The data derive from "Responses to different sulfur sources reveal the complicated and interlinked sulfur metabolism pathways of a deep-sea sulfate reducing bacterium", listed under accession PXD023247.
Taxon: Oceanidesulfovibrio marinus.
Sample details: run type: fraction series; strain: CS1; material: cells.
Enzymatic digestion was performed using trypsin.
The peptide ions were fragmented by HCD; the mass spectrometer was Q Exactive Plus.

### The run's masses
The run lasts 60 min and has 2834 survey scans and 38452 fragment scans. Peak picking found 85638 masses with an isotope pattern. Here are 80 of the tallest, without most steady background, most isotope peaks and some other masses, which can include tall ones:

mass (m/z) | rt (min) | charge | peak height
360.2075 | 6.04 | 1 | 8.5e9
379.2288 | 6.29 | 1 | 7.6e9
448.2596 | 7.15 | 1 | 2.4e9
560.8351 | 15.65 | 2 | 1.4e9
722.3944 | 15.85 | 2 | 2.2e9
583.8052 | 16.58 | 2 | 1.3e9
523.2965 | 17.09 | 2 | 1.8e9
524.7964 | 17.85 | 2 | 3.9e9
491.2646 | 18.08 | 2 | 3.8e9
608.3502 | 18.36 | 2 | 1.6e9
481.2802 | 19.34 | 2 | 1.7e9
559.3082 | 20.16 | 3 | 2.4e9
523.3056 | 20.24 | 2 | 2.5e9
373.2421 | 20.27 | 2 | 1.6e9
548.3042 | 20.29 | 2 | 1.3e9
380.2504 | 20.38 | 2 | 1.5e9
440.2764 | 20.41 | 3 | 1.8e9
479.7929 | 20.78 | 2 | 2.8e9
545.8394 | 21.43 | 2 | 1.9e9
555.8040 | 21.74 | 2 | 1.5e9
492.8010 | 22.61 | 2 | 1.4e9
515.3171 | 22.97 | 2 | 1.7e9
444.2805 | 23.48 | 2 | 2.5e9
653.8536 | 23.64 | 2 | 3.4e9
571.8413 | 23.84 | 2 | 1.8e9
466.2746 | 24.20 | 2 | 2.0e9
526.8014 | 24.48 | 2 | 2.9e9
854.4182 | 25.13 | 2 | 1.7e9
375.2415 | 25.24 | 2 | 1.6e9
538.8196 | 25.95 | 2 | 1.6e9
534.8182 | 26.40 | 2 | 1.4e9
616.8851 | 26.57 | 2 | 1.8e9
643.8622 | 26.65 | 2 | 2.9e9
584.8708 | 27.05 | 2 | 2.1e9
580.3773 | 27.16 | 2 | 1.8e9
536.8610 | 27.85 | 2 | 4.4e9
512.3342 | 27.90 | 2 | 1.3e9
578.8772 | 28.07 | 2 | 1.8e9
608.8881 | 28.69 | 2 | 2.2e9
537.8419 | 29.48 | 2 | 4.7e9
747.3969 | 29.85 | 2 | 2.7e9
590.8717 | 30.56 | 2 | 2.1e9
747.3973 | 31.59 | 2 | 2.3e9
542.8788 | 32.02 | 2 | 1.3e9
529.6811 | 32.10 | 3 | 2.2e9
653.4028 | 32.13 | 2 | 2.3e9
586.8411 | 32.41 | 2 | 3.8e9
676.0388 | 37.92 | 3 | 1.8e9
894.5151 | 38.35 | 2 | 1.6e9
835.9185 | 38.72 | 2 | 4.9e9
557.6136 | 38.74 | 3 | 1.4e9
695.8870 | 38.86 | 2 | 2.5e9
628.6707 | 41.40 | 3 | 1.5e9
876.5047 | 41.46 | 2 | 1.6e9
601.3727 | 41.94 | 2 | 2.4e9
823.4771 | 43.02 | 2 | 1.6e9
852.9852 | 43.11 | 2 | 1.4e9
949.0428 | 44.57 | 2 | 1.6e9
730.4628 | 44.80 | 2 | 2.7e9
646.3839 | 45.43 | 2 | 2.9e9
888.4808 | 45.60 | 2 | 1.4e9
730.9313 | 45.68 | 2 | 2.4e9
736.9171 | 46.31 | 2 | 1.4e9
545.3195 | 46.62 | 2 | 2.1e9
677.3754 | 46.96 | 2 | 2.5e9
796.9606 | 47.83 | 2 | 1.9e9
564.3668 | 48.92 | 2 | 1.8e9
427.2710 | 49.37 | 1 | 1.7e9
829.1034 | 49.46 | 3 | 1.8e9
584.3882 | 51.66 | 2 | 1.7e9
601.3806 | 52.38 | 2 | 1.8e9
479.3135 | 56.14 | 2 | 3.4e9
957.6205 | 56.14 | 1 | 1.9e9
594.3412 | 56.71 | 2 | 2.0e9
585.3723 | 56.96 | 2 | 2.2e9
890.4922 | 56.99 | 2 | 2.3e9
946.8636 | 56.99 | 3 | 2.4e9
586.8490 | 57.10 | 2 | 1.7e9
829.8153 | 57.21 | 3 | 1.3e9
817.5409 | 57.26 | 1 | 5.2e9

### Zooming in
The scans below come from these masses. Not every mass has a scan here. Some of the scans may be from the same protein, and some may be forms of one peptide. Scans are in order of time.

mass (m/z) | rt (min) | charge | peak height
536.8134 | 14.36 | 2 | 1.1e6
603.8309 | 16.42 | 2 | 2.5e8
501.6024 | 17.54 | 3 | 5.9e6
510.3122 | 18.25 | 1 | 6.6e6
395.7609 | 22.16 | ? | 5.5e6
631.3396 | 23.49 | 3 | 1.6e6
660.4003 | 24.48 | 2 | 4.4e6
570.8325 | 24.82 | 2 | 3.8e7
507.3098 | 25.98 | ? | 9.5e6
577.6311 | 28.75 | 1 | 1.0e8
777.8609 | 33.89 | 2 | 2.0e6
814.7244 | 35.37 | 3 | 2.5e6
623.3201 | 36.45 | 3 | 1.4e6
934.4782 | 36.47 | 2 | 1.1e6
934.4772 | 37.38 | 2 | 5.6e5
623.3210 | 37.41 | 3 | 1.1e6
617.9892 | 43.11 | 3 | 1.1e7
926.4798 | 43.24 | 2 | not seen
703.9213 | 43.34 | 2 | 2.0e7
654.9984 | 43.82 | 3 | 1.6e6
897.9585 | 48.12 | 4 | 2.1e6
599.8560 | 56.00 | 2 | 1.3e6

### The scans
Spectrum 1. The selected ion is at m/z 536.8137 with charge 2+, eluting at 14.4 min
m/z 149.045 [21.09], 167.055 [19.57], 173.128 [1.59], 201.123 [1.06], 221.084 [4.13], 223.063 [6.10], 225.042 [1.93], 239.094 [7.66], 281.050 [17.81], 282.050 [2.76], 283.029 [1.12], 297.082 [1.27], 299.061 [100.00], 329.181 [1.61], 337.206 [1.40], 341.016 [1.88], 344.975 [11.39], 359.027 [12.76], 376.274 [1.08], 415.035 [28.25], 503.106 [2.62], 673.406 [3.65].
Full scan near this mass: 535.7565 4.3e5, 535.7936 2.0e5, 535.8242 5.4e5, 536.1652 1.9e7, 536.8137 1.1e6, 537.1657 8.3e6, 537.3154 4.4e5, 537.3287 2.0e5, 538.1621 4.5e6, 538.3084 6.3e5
Proposed peptide: SIQAPEAK[TMT6plex], fair
Protein: P-type Cu(2+) transporter (DQK91_02300, A0A6P1ZLV6), if the peptide is right
Peak labels: 173.13 [a2], 201.12 [b2], 329.18 [b3], 337.21 [y4++], 376.27 [y1], 673.41 [y4]

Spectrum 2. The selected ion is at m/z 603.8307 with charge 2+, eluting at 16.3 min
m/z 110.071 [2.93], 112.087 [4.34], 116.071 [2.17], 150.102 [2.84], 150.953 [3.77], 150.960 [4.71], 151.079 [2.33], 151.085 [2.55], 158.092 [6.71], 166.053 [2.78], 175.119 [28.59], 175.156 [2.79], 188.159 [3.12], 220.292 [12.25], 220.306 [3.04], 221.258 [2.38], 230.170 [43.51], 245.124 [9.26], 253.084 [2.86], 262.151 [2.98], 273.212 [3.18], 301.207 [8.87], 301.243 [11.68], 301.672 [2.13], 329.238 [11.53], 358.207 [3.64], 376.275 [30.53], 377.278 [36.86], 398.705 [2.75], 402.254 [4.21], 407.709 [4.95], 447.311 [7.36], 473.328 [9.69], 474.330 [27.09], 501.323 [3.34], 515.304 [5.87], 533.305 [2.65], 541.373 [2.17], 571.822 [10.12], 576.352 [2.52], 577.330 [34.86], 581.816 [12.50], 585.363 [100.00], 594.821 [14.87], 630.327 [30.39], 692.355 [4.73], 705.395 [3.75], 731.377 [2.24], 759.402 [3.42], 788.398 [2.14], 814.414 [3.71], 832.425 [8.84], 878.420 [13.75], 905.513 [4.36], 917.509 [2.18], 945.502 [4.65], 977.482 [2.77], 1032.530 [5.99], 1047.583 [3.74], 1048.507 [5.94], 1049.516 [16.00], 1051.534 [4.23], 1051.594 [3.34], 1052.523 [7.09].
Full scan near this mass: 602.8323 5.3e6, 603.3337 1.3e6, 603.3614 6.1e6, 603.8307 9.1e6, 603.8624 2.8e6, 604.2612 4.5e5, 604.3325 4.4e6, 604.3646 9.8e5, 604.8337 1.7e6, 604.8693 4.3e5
Proposed peptide: [TMT6plex]-VGEDTTLSR, firm
Protein: P-type Cu(2+) transporter (DQK91_02300, A0A6P1ZLV6)
Peak labels: 112.09 [imm. R-NH3], 158.09 [y1-NH3], 175.12 [y1], 230.17 [intact tag], 245.12 [y2-NH3], 262.15 [y2], 301.24 [a1], 329.24 [b1], 358.21 [y3-NH3], 515.30 [b3], 577.33 [y5], 594.82 [p-H2O++], 630.33 [b4], 692.36 [y6], 731.38 [b5], 814.41 [b6-H2O], 832.43 [b6], 878.42 [y8], 917.51 [a7], 945.50 [b7], 1032.53 [b8]

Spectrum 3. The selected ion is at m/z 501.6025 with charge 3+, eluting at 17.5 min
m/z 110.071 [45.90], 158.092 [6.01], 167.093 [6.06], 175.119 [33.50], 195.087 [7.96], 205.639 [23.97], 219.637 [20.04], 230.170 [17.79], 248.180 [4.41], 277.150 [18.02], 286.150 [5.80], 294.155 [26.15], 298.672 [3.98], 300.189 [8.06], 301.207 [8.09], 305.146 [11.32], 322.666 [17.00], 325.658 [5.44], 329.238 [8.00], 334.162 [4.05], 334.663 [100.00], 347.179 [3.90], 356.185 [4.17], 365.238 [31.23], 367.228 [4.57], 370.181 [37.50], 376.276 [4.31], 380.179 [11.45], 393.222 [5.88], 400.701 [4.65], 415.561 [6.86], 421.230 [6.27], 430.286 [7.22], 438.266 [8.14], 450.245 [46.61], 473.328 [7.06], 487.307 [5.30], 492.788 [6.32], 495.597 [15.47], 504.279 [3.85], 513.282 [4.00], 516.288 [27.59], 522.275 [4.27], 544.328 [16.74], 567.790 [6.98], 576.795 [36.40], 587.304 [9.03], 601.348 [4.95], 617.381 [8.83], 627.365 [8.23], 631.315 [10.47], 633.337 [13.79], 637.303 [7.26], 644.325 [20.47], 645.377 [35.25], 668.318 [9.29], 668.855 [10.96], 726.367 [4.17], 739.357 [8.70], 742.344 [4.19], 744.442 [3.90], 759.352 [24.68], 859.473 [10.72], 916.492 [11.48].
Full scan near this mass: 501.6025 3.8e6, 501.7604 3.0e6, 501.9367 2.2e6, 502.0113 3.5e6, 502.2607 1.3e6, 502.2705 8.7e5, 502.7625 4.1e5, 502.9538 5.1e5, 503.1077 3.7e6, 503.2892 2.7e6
Proposed peptide: [TMT6plex]-VTGGTVN[Deamidated]GHGAFR, firm
Protein: P-type Cu(2+) transporter (DQK91_02300, A0A6P1ZLV6)
Peak labels: 110.07 [imm. H], 158.09 [y1-NH3], 167.09 [int. GH-CO], 175.12 [y1], 195.09 [int. GH], 230.17 [intact tag], 294.16 [y5++], 322.67 [y6++], 329.24 [b1], 380.18 [y7++], 393.22 [y3], 430.29 [b2], 450.25 [y4], 487.31 [b3], 495.60 [p-H2O+++], 544.33 [b4], 587.30 [y5], 617.38 [a5], 627.37 [b5-H2O], 644.33 [y6], 645.38 [b5], 744.44 [b6], 759.35 [y7], 859.47 [b7], 916.49 [b8]

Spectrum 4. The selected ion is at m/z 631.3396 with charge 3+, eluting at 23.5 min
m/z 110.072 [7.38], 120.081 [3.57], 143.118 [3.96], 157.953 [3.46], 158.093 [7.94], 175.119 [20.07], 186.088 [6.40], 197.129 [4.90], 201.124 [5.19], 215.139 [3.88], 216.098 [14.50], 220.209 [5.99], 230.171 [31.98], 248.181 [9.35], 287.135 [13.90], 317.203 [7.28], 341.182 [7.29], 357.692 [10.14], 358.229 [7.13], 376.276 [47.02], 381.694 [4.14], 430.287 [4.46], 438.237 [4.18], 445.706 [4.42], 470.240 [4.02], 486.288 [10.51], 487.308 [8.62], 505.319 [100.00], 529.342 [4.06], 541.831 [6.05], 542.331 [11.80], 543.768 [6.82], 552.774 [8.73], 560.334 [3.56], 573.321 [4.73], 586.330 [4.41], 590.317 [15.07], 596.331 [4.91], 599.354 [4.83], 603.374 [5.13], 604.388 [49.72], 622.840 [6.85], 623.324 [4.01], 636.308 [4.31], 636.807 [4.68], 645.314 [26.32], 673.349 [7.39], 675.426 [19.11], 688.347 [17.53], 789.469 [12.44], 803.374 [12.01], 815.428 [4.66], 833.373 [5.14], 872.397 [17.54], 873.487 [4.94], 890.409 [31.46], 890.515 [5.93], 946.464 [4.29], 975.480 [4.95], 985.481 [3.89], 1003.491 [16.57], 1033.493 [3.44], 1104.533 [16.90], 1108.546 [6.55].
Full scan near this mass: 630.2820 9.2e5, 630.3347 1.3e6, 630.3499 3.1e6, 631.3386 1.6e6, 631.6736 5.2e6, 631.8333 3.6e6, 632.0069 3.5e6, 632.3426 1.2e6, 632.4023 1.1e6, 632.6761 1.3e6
Proposed peptide: [TMT6plex]-QQSDNSITNAVEK[TMT6plex], good
Protein: P-type Cu(2+) transporter (DQK91_02300, A0A6P1ZLV6)
Peak labels: 158.09 [int. NA-CO], 186.09 [int. NA], 197.13 [int. IT-H2O], 201.12 [int. SI], 215.14 [int. IT], 216.10 [int. QS], 230.17 [intact tag], 287.14 [int. TNA], 358.23 [b1], 376.28 [y1], 486.29 [b2], 487.31 [y2-H2O], 505.32 [y2], 573.32 [b3], 604.39 [y3], 675.43 [y4], 688.35 [b4], 789.47 [y5], 872.40 [b6-NH3], 873.49 [y6-NH3], 890.52 [y6], 985.48 [b7-NH3]

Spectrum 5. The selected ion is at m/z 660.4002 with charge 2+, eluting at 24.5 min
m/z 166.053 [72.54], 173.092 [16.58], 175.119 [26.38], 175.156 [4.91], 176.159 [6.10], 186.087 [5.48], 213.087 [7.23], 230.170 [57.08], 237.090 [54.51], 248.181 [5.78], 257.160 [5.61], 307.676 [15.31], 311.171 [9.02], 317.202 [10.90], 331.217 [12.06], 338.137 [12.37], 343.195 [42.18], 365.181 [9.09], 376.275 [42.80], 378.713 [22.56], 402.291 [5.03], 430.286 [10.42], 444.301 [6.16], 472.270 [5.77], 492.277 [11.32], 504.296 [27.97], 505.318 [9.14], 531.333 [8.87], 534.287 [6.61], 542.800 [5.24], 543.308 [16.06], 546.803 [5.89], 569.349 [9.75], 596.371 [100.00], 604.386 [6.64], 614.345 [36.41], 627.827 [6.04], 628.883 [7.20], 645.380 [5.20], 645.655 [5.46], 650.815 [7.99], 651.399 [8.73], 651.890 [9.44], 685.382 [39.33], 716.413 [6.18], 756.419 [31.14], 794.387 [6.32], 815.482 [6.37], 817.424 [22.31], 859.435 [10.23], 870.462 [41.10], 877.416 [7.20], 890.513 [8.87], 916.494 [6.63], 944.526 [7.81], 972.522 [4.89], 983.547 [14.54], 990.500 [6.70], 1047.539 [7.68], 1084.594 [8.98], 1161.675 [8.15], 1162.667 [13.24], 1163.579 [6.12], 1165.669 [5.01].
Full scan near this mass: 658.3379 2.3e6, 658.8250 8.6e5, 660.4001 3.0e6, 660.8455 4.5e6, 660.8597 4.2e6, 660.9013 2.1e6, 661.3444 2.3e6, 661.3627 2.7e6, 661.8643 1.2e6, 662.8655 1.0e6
Against scan 4, this peptide measures about 572.21 Da lighter. Recurring here: scan 4's y1, y2, y3 and y6.
Proposed peptide: [TMT6plex]-SITNAVEK[TMT6plex], good
Protein: P-type Cu(2+) transporter (DQK91_02300, A0A6P1ZLV6)
Peak labels: 230.17 [intact tag], 317.20 [b1], 376.28 [y1], 402.29 [a2], 430.29 [b2], 505.32 [y2], 531.33 [b3], 604.39 [y3], 645.38 [b4], 651.40 [p-H2O++], 651.89 [p-NH3++], 716.41 [b5], 815.48 [b6], 890.51 [y6], 944.53 [b7]

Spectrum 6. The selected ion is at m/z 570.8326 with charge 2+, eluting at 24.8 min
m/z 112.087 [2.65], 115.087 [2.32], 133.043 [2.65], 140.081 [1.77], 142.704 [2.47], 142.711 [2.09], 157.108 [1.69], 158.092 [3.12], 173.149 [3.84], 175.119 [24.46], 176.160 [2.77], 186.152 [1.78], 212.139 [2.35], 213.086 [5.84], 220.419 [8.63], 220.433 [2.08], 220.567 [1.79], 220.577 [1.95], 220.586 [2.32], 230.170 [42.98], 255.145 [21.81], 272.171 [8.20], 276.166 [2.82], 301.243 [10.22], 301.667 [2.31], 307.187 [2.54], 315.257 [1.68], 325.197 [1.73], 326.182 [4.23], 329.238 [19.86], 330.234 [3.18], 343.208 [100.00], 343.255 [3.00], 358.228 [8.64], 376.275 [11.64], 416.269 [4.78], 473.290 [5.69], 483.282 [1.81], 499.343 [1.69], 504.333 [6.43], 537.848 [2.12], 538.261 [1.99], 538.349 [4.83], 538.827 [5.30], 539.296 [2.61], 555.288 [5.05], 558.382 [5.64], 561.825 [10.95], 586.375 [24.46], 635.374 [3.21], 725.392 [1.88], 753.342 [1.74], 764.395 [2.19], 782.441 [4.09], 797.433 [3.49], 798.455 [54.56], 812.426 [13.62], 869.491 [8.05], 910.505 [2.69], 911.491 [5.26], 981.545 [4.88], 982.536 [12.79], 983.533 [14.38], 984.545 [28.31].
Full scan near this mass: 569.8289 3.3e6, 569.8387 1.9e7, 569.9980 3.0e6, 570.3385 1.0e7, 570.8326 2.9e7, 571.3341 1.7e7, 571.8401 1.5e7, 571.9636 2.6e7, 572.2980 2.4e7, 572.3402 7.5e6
Proposed peptide: [TMT6plex]-VSGLPDAPR, firm
Protein: Glycosyltransferase family 9 protein (E8L03_13900, A0ABX6NJQ9)
Peak labels: 112.09 [imm. R-NH3], 157.11 [y1-H2O], 158.09 [y1-NH3], 175.12 [y1], 213.09 [int. PD], 230.17 [intact tag], 255.15 [y2-NH3], 272.17 [y2], 301.24 [a1], 325.20 [y3-H2O], 326.18 [y3-NH3], 329.24 [b1], 343.21 [y3], 416.27 [b2], 473.29 [b3], 538.26 [y5-NH3], 555.29 [y5], 558.38 [a4], 561.83 [p-H2O++], 586.38 [b4], 725.39 [y7], 798.46 [b6], 812.43 [y8], 869.49 [b7]

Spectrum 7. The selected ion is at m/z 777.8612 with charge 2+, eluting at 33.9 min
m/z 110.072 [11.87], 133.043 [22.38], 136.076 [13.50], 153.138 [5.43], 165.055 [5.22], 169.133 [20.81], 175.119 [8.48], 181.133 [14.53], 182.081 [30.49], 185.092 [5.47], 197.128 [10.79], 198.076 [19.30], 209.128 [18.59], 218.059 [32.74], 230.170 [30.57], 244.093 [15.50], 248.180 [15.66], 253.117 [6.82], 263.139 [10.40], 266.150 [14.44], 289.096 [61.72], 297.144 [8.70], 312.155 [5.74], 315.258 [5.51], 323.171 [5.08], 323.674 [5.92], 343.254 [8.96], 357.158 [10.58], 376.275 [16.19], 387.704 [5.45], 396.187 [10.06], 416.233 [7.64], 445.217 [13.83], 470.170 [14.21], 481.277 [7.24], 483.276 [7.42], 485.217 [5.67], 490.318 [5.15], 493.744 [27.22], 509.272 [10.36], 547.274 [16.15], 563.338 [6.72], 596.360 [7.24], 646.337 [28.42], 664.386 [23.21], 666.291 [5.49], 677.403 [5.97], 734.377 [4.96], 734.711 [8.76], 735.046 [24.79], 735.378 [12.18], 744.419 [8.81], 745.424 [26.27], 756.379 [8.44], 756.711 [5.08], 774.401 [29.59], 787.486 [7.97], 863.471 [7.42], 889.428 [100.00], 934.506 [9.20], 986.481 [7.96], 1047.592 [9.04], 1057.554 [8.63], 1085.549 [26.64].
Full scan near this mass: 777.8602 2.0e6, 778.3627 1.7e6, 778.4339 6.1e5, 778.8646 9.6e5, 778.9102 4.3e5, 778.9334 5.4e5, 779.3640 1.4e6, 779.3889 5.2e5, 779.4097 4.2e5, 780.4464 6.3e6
Proposed peptide: [TMT6plex]-GEMVQDPVC[Carbamidomethyl]GAY, firm
Protein: Transcriptional regulator (DQK91_06235, A0A6P1ZJ36)
Peak labels: 133.04 [imm. C(cam)], 136.08 [imm. Y], 182.08 [y1], 230.17 [intact tag], 253.12 [y2], 289.10 [int. C[Carbamidomethyl]GA], 312.16 [int. DPV], 357.16 [int. PVC[Carbamidomethyl]], 416.23 [b2], 470.17 [y4], 485.22 [int. PVC[Carbamidomethyl]GA], 547.27 [b3], 646.34 [b4], 666.29 [y6], 774.40 [b5], 889.43 [b6], 986.48 [b7], 1057.55 [a8], 1085.55 [b8]

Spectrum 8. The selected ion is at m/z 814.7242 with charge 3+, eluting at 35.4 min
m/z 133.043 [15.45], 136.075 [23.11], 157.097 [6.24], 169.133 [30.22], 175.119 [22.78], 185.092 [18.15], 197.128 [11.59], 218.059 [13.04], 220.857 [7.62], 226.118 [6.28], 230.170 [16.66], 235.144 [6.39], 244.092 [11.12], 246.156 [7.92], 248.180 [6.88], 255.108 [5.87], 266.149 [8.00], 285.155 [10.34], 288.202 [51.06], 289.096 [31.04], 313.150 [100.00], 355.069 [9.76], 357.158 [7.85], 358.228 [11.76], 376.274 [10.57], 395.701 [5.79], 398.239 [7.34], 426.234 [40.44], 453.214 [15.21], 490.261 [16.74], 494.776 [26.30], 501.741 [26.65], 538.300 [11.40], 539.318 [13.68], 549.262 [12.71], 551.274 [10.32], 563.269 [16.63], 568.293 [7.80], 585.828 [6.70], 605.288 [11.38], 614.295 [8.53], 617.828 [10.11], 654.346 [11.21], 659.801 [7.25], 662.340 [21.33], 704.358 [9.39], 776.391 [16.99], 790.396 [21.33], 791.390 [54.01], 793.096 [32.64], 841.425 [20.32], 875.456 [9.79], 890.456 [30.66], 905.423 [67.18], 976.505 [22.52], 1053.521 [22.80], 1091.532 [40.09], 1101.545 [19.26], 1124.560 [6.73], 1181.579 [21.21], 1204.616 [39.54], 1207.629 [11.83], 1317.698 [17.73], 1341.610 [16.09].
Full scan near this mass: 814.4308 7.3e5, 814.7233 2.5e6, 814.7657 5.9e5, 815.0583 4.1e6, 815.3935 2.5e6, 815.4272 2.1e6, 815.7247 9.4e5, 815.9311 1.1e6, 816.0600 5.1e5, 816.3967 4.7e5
Proposed peptide: [TMT6plex]-GEM[Oxidation]VQDPVC[Carbamidomethyl]GAYVSVDSDIR, firm
Protein: Transcriptional regulator (DQK91_06235, A0A6P1ZJ36)
Peak labels: 133.04 [imm. C(cam)], 136.08 [imm. Y], 175.12 [y1], 230.17 [intact tag], 288.20 [y2], 289.10 [int. C[Carbamidomethyl]GA], 357.16 [int. PVC[Carbamidomethyl]], 490.26 [y4], 563.27 [b3], 605.29 [y5], 662.34 [b4], 704.36 [y6], 790.40 [b5], 791.39 [y7], 841.43 [b6-CH4SO], 890.46 [y8], 905.42 [b6], 1053.52 [y9], 1101.55 [b8], 1124.56 [y10], 1181.58 [y11], 1341.61 [y12]

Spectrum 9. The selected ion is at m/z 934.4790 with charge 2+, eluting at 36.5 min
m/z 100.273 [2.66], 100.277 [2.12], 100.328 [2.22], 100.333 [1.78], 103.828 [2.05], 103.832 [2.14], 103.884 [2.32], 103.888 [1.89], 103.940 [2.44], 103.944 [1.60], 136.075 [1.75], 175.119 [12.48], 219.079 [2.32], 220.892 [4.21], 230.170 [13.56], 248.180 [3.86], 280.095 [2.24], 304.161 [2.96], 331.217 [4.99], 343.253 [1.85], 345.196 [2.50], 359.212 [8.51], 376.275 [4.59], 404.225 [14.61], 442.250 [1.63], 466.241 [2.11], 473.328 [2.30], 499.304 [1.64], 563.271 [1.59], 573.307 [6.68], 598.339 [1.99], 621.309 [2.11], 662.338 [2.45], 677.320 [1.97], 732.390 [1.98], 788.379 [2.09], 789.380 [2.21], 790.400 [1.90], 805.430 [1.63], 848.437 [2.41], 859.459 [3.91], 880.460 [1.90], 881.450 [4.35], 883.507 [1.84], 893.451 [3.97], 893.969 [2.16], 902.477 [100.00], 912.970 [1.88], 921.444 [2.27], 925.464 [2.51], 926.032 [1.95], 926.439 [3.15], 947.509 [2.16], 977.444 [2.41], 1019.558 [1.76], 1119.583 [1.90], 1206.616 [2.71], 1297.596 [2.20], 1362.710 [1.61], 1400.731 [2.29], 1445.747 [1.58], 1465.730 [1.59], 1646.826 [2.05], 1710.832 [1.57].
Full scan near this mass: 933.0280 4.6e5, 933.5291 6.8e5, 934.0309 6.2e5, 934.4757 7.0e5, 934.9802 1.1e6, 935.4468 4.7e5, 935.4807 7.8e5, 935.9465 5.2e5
Proposed peptide: [TMT6plex]-EM[Oxidation]GVSVVMLTGDTQR, firm
Protein: P-type Cu(2+) transporter (DQK91_02300, A0A6P1ZLV6)
Peak labels: 175.12 [y1], 230.17 [intact tag], 331.22 [a1], 359.21 [b1], 404.23 [y3], 442.25 [b2-CH4SO], 563.27 [b3], 598.34 [b4-CH4SO], 662.34 [b4], 677.32 [y6], 790.40 [y7], 848.44 [b6], 883.51 [b7-CH4SO], 902.48 [p-CH4SO++], 921.44 [y8], 925.46 [p-H2O++], 947.51 [b7], 1119.58 [y10], 1206.62 [y11], 1362.71 [y13], 1400.73 [b12-CH4SO], 1445.75 [y14-CH4SO]

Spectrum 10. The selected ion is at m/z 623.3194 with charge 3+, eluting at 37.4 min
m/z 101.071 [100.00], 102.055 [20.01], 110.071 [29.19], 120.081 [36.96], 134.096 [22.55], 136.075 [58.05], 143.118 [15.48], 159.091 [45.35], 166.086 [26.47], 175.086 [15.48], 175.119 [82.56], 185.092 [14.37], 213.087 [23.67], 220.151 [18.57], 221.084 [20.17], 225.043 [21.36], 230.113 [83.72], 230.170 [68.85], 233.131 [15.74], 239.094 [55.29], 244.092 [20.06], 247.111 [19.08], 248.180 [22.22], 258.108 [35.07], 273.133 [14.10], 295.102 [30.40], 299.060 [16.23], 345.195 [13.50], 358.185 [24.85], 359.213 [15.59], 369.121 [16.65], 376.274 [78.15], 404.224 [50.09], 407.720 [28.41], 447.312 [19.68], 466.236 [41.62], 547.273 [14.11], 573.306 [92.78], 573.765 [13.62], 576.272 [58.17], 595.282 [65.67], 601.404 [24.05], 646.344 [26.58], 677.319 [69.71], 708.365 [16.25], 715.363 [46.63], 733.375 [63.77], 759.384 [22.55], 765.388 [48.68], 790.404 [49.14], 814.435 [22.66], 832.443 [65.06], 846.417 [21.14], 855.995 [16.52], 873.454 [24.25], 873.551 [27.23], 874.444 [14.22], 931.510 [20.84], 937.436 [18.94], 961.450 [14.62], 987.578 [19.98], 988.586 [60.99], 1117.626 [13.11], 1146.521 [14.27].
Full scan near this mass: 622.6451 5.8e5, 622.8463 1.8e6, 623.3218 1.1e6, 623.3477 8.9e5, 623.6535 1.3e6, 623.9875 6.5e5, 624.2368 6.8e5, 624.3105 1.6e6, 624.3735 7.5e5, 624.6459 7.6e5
The same neutral mass as scan 9, in a different charge state. A modification may sit on another residue here, which would move the fragments between the two sites. Recurring here: scan 9's b1, y1, y3, y6 and y7.
Proposed peptide: [TMT6plex]-EMGVSVVM[Oxidation]LTGDTQR, firm
Protein: P-type Cu(2+) transporter (DQK91_02300, A0A6P1ZLV6)
Peak labels: 101.07 [imm. Q], 102.06 [imm. E], 175.12 [y1], 230.17 [intact tag], 359.21 [b1], 404.22 [y3], 547.27 [b3], 576.27 [y5], 646.34 [b4], 677.32 [y6], 715.36 [b5-H2O], 733.38 [b5], 790.40 [y7], 814.44 [b6-H2O], 832.44 [b6], 931.51 [b7], 937.44 [y8]

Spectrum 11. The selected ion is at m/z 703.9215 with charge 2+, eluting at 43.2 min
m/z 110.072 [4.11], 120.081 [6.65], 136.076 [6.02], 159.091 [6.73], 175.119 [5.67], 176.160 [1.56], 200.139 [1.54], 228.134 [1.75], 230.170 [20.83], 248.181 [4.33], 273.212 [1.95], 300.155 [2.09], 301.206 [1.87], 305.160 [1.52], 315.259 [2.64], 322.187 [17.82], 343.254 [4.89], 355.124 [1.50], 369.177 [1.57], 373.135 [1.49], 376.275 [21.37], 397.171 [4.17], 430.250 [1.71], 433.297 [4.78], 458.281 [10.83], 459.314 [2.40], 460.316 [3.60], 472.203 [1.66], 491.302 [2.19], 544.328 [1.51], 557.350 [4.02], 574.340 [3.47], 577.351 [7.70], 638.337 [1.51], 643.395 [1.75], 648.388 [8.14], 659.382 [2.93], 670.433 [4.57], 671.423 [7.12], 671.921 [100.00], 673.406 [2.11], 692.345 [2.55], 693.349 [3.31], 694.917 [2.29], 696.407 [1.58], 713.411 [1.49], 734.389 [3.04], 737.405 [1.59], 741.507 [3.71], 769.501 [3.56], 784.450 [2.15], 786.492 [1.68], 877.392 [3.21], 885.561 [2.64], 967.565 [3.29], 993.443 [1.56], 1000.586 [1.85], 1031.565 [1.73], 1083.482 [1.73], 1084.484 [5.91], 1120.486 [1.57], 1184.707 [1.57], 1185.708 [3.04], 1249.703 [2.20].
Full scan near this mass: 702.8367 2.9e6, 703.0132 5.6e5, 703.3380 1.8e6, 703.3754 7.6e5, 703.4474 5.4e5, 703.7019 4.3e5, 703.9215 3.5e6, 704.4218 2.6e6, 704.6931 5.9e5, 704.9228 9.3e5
Proposed peptide: [TMT6plex]-LDVLVM[Oxidation]DK[TMT6plex], firm
Protein: P-type Cu(2+) transporter (DQK91_02300, A0A6P1ZLV6)
Peak labels: 230.17 [intact tag], 315.26 [a1], 343.25 [b1], 376.28 [y1], 458.28 [b2], 491.30 [y2], 557.35 [b3], 574.34 [y3-CH4SO], 638.34 [y3], 670.43 [b4], 671.92 [p-CH4SO++], 673.41 [y4-CH4SO], 694.92 [p-H2O++], 737.41 [y4], 741.51 [a5], 769.50 [b5], 786.49 [y5-CH4SO], 885.56 [y6-CH4SO], 967.57 [b7-CH4SO], 1000.59 [y7-CH4SO], 1031.57 [b7]
Likely interfering peptide: [TMT6plex]-AMGDDGTWGLNIAGSGK[TMT6plex] [z=3] - 433.30 [y2], 577.35 [y4], 648.39 [y5], 877.39 [b7], 1120.49 [b9]

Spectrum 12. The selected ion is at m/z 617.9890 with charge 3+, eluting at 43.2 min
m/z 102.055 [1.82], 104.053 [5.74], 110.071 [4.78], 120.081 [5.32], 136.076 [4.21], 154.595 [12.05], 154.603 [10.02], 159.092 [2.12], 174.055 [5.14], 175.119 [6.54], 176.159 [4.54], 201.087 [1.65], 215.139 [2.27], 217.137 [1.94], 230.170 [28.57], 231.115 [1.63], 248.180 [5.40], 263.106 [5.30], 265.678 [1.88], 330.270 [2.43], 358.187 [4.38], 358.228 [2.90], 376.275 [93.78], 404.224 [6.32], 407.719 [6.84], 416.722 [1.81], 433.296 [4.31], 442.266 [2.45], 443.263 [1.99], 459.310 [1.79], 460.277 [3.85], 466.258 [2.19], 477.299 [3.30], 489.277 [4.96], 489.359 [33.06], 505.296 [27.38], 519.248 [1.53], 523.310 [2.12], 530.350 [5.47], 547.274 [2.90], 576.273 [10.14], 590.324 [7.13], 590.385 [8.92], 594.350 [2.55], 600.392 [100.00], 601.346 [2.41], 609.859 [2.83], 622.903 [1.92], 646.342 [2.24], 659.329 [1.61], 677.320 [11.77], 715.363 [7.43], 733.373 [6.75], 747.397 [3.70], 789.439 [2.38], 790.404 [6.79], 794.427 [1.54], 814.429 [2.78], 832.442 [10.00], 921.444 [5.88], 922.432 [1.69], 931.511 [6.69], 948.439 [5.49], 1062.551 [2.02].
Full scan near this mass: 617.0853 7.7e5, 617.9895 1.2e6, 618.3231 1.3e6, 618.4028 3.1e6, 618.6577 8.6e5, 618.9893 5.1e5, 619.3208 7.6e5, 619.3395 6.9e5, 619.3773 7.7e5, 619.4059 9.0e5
Compared with scan 10, this peptide measures about 15.99 Da lighter. The peaks in common include that scan's b5, b6, b7, y1, y3, y5, y6 and y7. Shifted by that mass: that scan's y8 to 921.44.
Proposed peptide: [TMT6plex]-EMGVSVVMLTGDTQR, firm
Protein: P-type Cu(2+) transporter (DQK91_02300, A0A6P1ZLV6)
Peak labels: 102.06 [imm. E], 104.05 [imm. M], 175.12 [y1], 230.17 [intact tag], 404.22 [y3], 519.25 [y4], 547.27 [b3], 576.27 [y5], 646.34 [b4], 677.32 [y6], 715.36 [b5-H2O], 733.37 [b5], 790.40 [y7], 814.43 [b6-H2O], 832.44 [b6], 921.44 [y8], 931.51 [b7], 1062.55 [b8]

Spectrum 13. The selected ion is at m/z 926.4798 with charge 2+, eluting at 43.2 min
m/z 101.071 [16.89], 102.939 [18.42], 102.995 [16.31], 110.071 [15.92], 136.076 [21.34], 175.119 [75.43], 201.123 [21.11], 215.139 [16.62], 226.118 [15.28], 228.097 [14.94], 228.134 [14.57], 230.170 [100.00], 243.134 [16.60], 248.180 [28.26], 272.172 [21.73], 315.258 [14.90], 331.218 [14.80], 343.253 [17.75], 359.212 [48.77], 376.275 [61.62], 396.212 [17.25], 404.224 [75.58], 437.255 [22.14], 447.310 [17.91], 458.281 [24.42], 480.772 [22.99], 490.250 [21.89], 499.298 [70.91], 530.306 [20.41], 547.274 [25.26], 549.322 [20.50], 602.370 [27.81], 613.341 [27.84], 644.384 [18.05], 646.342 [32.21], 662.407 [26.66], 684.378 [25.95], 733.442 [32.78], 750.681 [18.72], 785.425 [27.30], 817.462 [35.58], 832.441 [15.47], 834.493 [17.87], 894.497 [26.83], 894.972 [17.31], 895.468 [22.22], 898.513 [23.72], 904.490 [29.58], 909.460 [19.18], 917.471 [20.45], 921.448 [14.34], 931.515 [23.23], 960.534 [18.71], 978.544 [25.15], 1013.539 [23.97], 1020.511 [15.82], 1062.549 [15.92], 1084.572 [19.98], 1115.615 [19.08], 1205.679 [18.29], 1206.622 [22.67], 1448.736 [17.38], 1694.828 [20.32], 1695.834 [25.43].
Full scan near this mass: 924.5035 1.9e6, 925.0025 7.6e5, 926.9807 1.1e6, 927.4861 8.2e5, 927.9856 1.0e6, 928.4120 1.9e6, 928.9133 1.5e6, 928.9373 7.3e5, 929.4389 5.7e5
Same neutral mass as scan 12, in a different charge state and at about the same time. Shared peaks include scan 12's b3, b4, b6, b7, b8, y1, y3 and y8.
Proposed peptide: [TMT6plex]-EMGVSVVMLTGDTQR, firm
Protein: P-type Cu(2+) transporter (DQK91_02300, A0A6P1ZLV6)
Peak labels: 101.07 [imm. Q], 175.12 [y1], 230.17 [intact tag], 331.22 [a1], 359.21 [b1], 404.22 [y3], 490.25 [b2], 547.27 [b3], 646.34 [b4], 832.44 [b6], 917.47 [p-H2O++], 921.45 [y8], 931.52 [b7], 1020.51 [y9], 1062.55 [b8], 1206.62 [y11], 1448.74 [b12]
Likely interfering peptide: [TMT6plex]-GYVLATGSVQLEGTSADLTANPQVR [z=3] - 499.30 [y4], 549.32 [b3], 613.34 [y5], 662.41 [b4], 684.38 [y6], 733.44 [b5], 785.43 [y7], 834.49 [b6], 898.51 [y8], 978.54 [b8], 1013.54 [y9], 1084.57 [y10]

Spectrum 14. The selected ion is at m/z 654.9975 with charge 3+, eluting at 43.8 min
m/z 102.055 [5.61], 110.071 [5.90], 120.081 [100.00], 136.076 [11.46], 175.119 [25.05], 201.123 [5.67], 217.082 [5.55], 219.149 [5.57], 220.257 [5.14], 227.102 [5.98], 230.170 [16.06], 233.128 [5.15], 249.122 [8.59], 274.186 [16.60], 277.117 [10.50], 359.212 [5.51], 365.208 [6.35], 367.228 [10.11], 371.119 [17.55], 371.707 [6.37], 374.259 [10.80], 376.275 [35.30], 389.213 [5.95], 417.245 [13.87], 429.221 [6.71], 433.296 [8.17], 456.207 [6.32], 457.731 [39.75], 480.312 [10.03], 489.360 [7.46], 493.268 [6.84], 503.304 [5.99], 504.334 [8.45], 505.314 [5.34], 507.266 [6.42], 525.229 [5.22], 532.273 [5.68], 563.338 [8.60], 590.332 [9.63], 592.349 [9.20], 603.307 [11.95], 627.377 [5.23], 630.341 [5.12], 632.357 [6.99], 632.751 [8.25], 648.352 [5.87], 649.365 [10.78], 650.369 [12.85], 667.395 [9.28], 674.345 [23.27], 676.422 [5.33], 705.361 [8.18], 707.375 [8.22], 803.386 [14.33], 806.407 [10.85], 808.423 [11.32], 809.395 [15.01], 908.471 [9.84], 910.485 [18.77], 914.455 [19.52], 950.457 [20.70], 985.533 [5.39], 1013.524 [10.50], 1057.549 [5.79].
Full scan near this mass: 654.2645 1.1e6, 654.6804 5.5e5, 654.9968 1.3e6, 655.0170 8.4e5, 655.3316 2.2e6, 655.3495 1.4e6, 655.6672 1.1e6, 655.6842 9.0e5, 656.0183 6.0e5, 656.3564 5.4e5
Proposed peptide: [TMT6plex]-HLFDN[Deamidated]GVFEAADLER, firm
Protein: Glycosyltransferase family 9 protein (E8L03_13900, A0ABX6NJQ9)
Peak labels: 102.06 [imm. E], 110.07 [imm. H], 120.08 [imm. F], 175.12 [y1], 230.17 [intact tag], 249.12 [int. FE-CO], 277.12 [int. FE], 367.23 [b1], 371.71 [b4++], 417.25 [y3], 429.22 [b5++], 457.73 [b6++], 480.31 [b2], 507.27 [b7++], 532.27 [y4], 603.31 [y5], 627.38 [b3], 674.35 [y6], 803.39 [y7], 914.46 [b6], 950.46 [y8], 985.53 [a7], 1013.52 [b7]

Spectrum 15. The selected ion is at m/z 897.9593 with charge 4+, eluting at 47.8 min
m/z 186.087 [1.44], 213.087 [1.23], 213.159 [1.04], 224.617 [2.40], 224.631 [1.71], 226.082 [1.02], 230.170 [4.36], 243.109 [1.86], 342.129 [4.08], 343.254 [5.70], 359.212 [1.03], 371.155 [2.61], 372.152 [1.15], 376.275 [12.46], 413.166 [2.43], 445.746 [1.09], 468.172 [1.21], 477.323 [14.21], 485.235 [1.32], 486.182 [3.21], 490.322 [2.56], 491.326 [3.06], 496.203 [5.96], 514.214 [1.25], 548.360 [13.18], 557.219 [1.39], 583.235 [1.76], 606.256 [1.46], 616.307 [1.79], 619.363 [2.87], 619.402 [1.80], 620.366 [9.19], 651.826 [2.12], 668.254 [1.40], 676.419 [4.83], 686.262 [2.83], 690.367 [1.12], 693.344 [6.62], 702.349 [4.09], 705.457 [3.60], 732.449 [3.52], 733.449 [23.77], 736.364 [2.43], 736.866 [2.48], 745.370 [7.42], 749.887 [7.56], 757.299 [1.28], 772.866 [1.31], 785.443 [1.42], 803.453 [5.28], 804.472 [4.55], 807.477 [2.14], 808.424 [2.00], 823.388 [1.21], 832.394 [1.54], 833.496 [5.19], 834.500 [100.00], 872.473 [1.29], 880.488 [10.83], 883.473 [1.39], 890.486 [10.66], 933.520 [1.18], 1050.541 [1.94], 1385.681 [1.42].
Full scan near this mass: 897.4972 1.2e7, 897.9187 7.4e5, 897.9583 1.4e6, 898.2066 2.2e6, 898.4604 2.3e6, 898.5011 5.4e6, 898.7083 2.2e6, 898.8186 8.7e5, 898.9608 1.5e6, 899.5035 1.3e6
Proposed peptide: [TMT6plex]-ALM[Oxidation]ELSPDEATLVLENQPGTDDAEAGGAATK[TMT6plex], good
Protein: P-type Cu(2+) transporter (DQK91_02300, A0A6P1ZLV6)
Peak labels: 186.09 [int. AGG], 230.17 [intact tag], 342.13 [int. PDE], 371.16 [int. PGTD], 372.15 [int. ENQ], 376.28 [y1], 413.17 [int. PDEA], 477.32 [y2], 485.24 [int. LENQ], 486.18 [int. PGTDD], 514.21 [int. PDEAT], 548.36 [y3], 557.22 [int. PGTDDA], 619.40 [y4], 676.42 [y5], 690.37 [b4], 736.36 [y14-H2O++], 736.87 [y14-H2O++ isotope], 745.37 [y14++], 785.44 [b5-H2O], 803.45 [b5], 804.47 [y7], 872.47 [b6-H2O], 890.49 [b6], 933.52 [y8], 1385.68 [b11-H2O]

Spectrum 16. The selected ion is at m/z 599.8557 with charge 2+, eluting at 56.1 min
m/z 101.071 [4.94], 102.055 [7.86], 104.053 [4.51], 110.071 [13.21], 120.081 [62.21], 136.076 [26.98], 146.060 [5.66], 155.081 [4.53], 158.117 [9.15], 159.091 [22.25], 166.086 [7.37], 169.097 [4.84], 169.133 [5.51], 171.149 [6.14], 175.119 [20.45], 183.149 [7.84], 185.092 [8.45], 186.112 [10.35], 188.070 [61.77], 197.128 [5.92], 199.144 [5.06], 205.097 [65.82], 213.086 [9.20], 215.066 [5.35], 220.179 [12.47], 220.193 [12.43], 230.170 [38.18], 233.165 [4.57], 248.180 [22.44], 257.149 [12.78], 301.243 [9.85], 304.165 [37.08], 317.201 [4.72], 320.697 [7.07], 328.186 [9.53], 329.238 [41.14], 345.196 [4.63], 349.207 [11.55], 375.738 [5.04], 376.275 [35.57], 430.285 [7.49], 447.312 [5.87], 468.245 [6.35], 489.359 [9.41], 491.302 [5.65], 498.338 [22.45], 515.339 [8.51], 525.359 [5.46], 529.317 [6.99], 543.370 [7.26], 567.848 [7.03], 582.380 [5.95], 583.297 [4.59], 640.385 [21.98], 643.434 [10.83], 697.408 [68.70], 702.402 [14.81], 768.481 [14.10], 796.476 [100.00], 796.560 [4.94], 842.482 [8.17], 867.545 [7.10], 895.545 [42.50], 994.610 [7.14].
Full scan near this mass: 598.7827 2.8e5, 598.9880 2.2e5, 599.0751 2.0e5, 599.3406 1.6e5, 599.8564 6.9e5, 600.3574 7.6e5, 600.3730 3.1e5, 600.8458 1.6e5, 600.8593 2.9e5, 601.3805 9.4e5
Proposed peptide: [TMT6plex]-VPVDGVVVW, firm
Protein: P-type Cu(2+) transporter (DQK91_02300, A0A6P1ZLV6)
Peak labels: 159.09 [imm. W], 205.10 [y1], 230.17 [intact tag], 301.24 [a1], 304.17 [y2], 329.24 [b1], 468.25 [int. PVDGV], 525.36 [b3], 640.39 [b4], 697.41 [b5], 768.48 [a6], 796.48 [b6], 867.55 [a7], 895.55 [b7], 994.61 [b8]

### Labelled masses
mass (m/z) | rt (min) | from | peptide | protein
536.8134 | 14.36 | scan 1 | SIQAPEAK[TMT6plex] (uncertain) | P-type Cu(2+) transporter (A0A6P1ZLV6), if the peptide is right
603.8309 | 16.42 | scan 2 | [TMT6plex]-VGEDTTLSR | P-type Cu(2+) transporter (A0A6P1ZLV6)
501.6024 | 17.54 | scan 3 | [TMT6plex]-VTGGTVN[Deamidated]GHGAFR | P-type Cu(2+) transporter (A0A6P1ZLV6)
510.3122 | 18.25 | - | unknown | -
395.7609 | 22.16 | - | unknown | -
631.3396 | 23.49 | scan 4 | [TMT6plex]-QQSDNSITNAVEK[TMT6plex] | P-type Cu(2+) transporter (A0A6P1ZLV6)
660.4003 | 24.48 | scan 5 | [TMT6plex]-SITNAVEK[TMT6plex] | P-type Cu(2+) transporter (A0A6P1ZLV6)
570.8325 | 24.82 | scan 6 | [TMT6plex]-VSGLPDAPR | Glycosyltransferase family 9 protein (A0ABX6NJQ9)
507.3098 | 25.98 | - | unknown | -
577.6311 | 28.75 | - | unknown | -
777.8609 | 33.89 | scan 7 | [TMT6plex]-GEMVQDPVC[Carbamidomethyl]GAY | Transcriptional regulator (A0A6P1ZJ36)
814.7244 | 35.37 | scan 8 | [TMT6plex]-GEM[Oxidation]VQDPVC[Carbamidomethyl]GAYVSVDSDIR | Transcriptional regulator (A0A6P1ZJ36)
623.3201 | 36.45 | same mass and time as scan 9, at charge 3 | [TMT6plex]-EM[Oxidation]GVSVVMLTGDTQR | P-type Cu(2+) transporter (A0A6P1ZLV6)
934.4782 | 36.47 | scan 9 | [TMT6plex]-EM[Oxidation]GVSVVMLTGDTQR | P-type Cu(2+) transporter (A0A6P1ZLV6)
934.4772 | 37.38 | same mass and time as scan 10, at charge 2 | [TMT6plex]-EMGVSVVM[Oxidation]LTGDTQR | P-type Cu(2+) transporter (A0A6P1ZLV6)
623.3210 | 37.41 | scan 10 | [TMT6plex]-EMGVSVVM[Oxidation]LTGDTQR | P-type Cu(2+) transporter (A0A6P1ZLV6)
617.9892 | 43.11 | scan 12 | [TMT6plex]-EMGVSVVMLTGDTQR | P-type Cu(2+) transporter (A0A6P1ZLV6)
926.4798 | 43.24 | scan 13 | [TMT6plex]-EMGVSVVMLTGDTQR | P-type Cu(2+) transporter (A0A6P1ZLV6)
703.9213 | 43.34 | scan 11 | [TMT6plex]-LDVLVM[Oxidation]DK[TMT6plex] | P-type Cu(2+) transporter (A0A6P1ZLV6)
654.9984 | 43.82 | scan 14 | [TMT6plex]-HLFDN[Deamidated]GVFEAADLER | Glycosyltransferase family 9 protein (A0ABX6NJQ9)
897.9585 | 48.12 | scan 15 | [TMT6plex]-ALM[Oxidation]ELSPDEATLVLENQPGTDDAEAGGAATK[TMT6plex] | P-type Cu(2+) transporter (A0A6P1ZLV6)
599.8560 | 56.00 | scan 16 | [TMT6plex]-VPVDGVVVW | P-type Cu(2+) transporter (A0A6P1ZLV6)

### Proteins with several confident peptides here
- Scans 2, 3, 4, 5, 9, 10, 11, 12, 13, 15 and 16: 8 peptides of P-type Cu(2+) transporter (DQK91_02300, A0A6P1ZLV6). These scans cover residues 55-67, 317-347, 368-376, 401-413, 419-427, 528-535 and 690-704 of its 877 residues. Scan 1 may belong here too.
- Scans 6 and 14: 2 peptides of Glycosyltransferase family 9 protein (E8L03_13900, A0ABX6NJQ9). These scans cover residues 157-165 and 419-433 of its 545 residues.
- Scans 7 and 8: 2 peptides of Transcriptional regulator (DQK91_06235, A0A6P1ZJ36). These scans cover residues 40-59 of its 102 residues.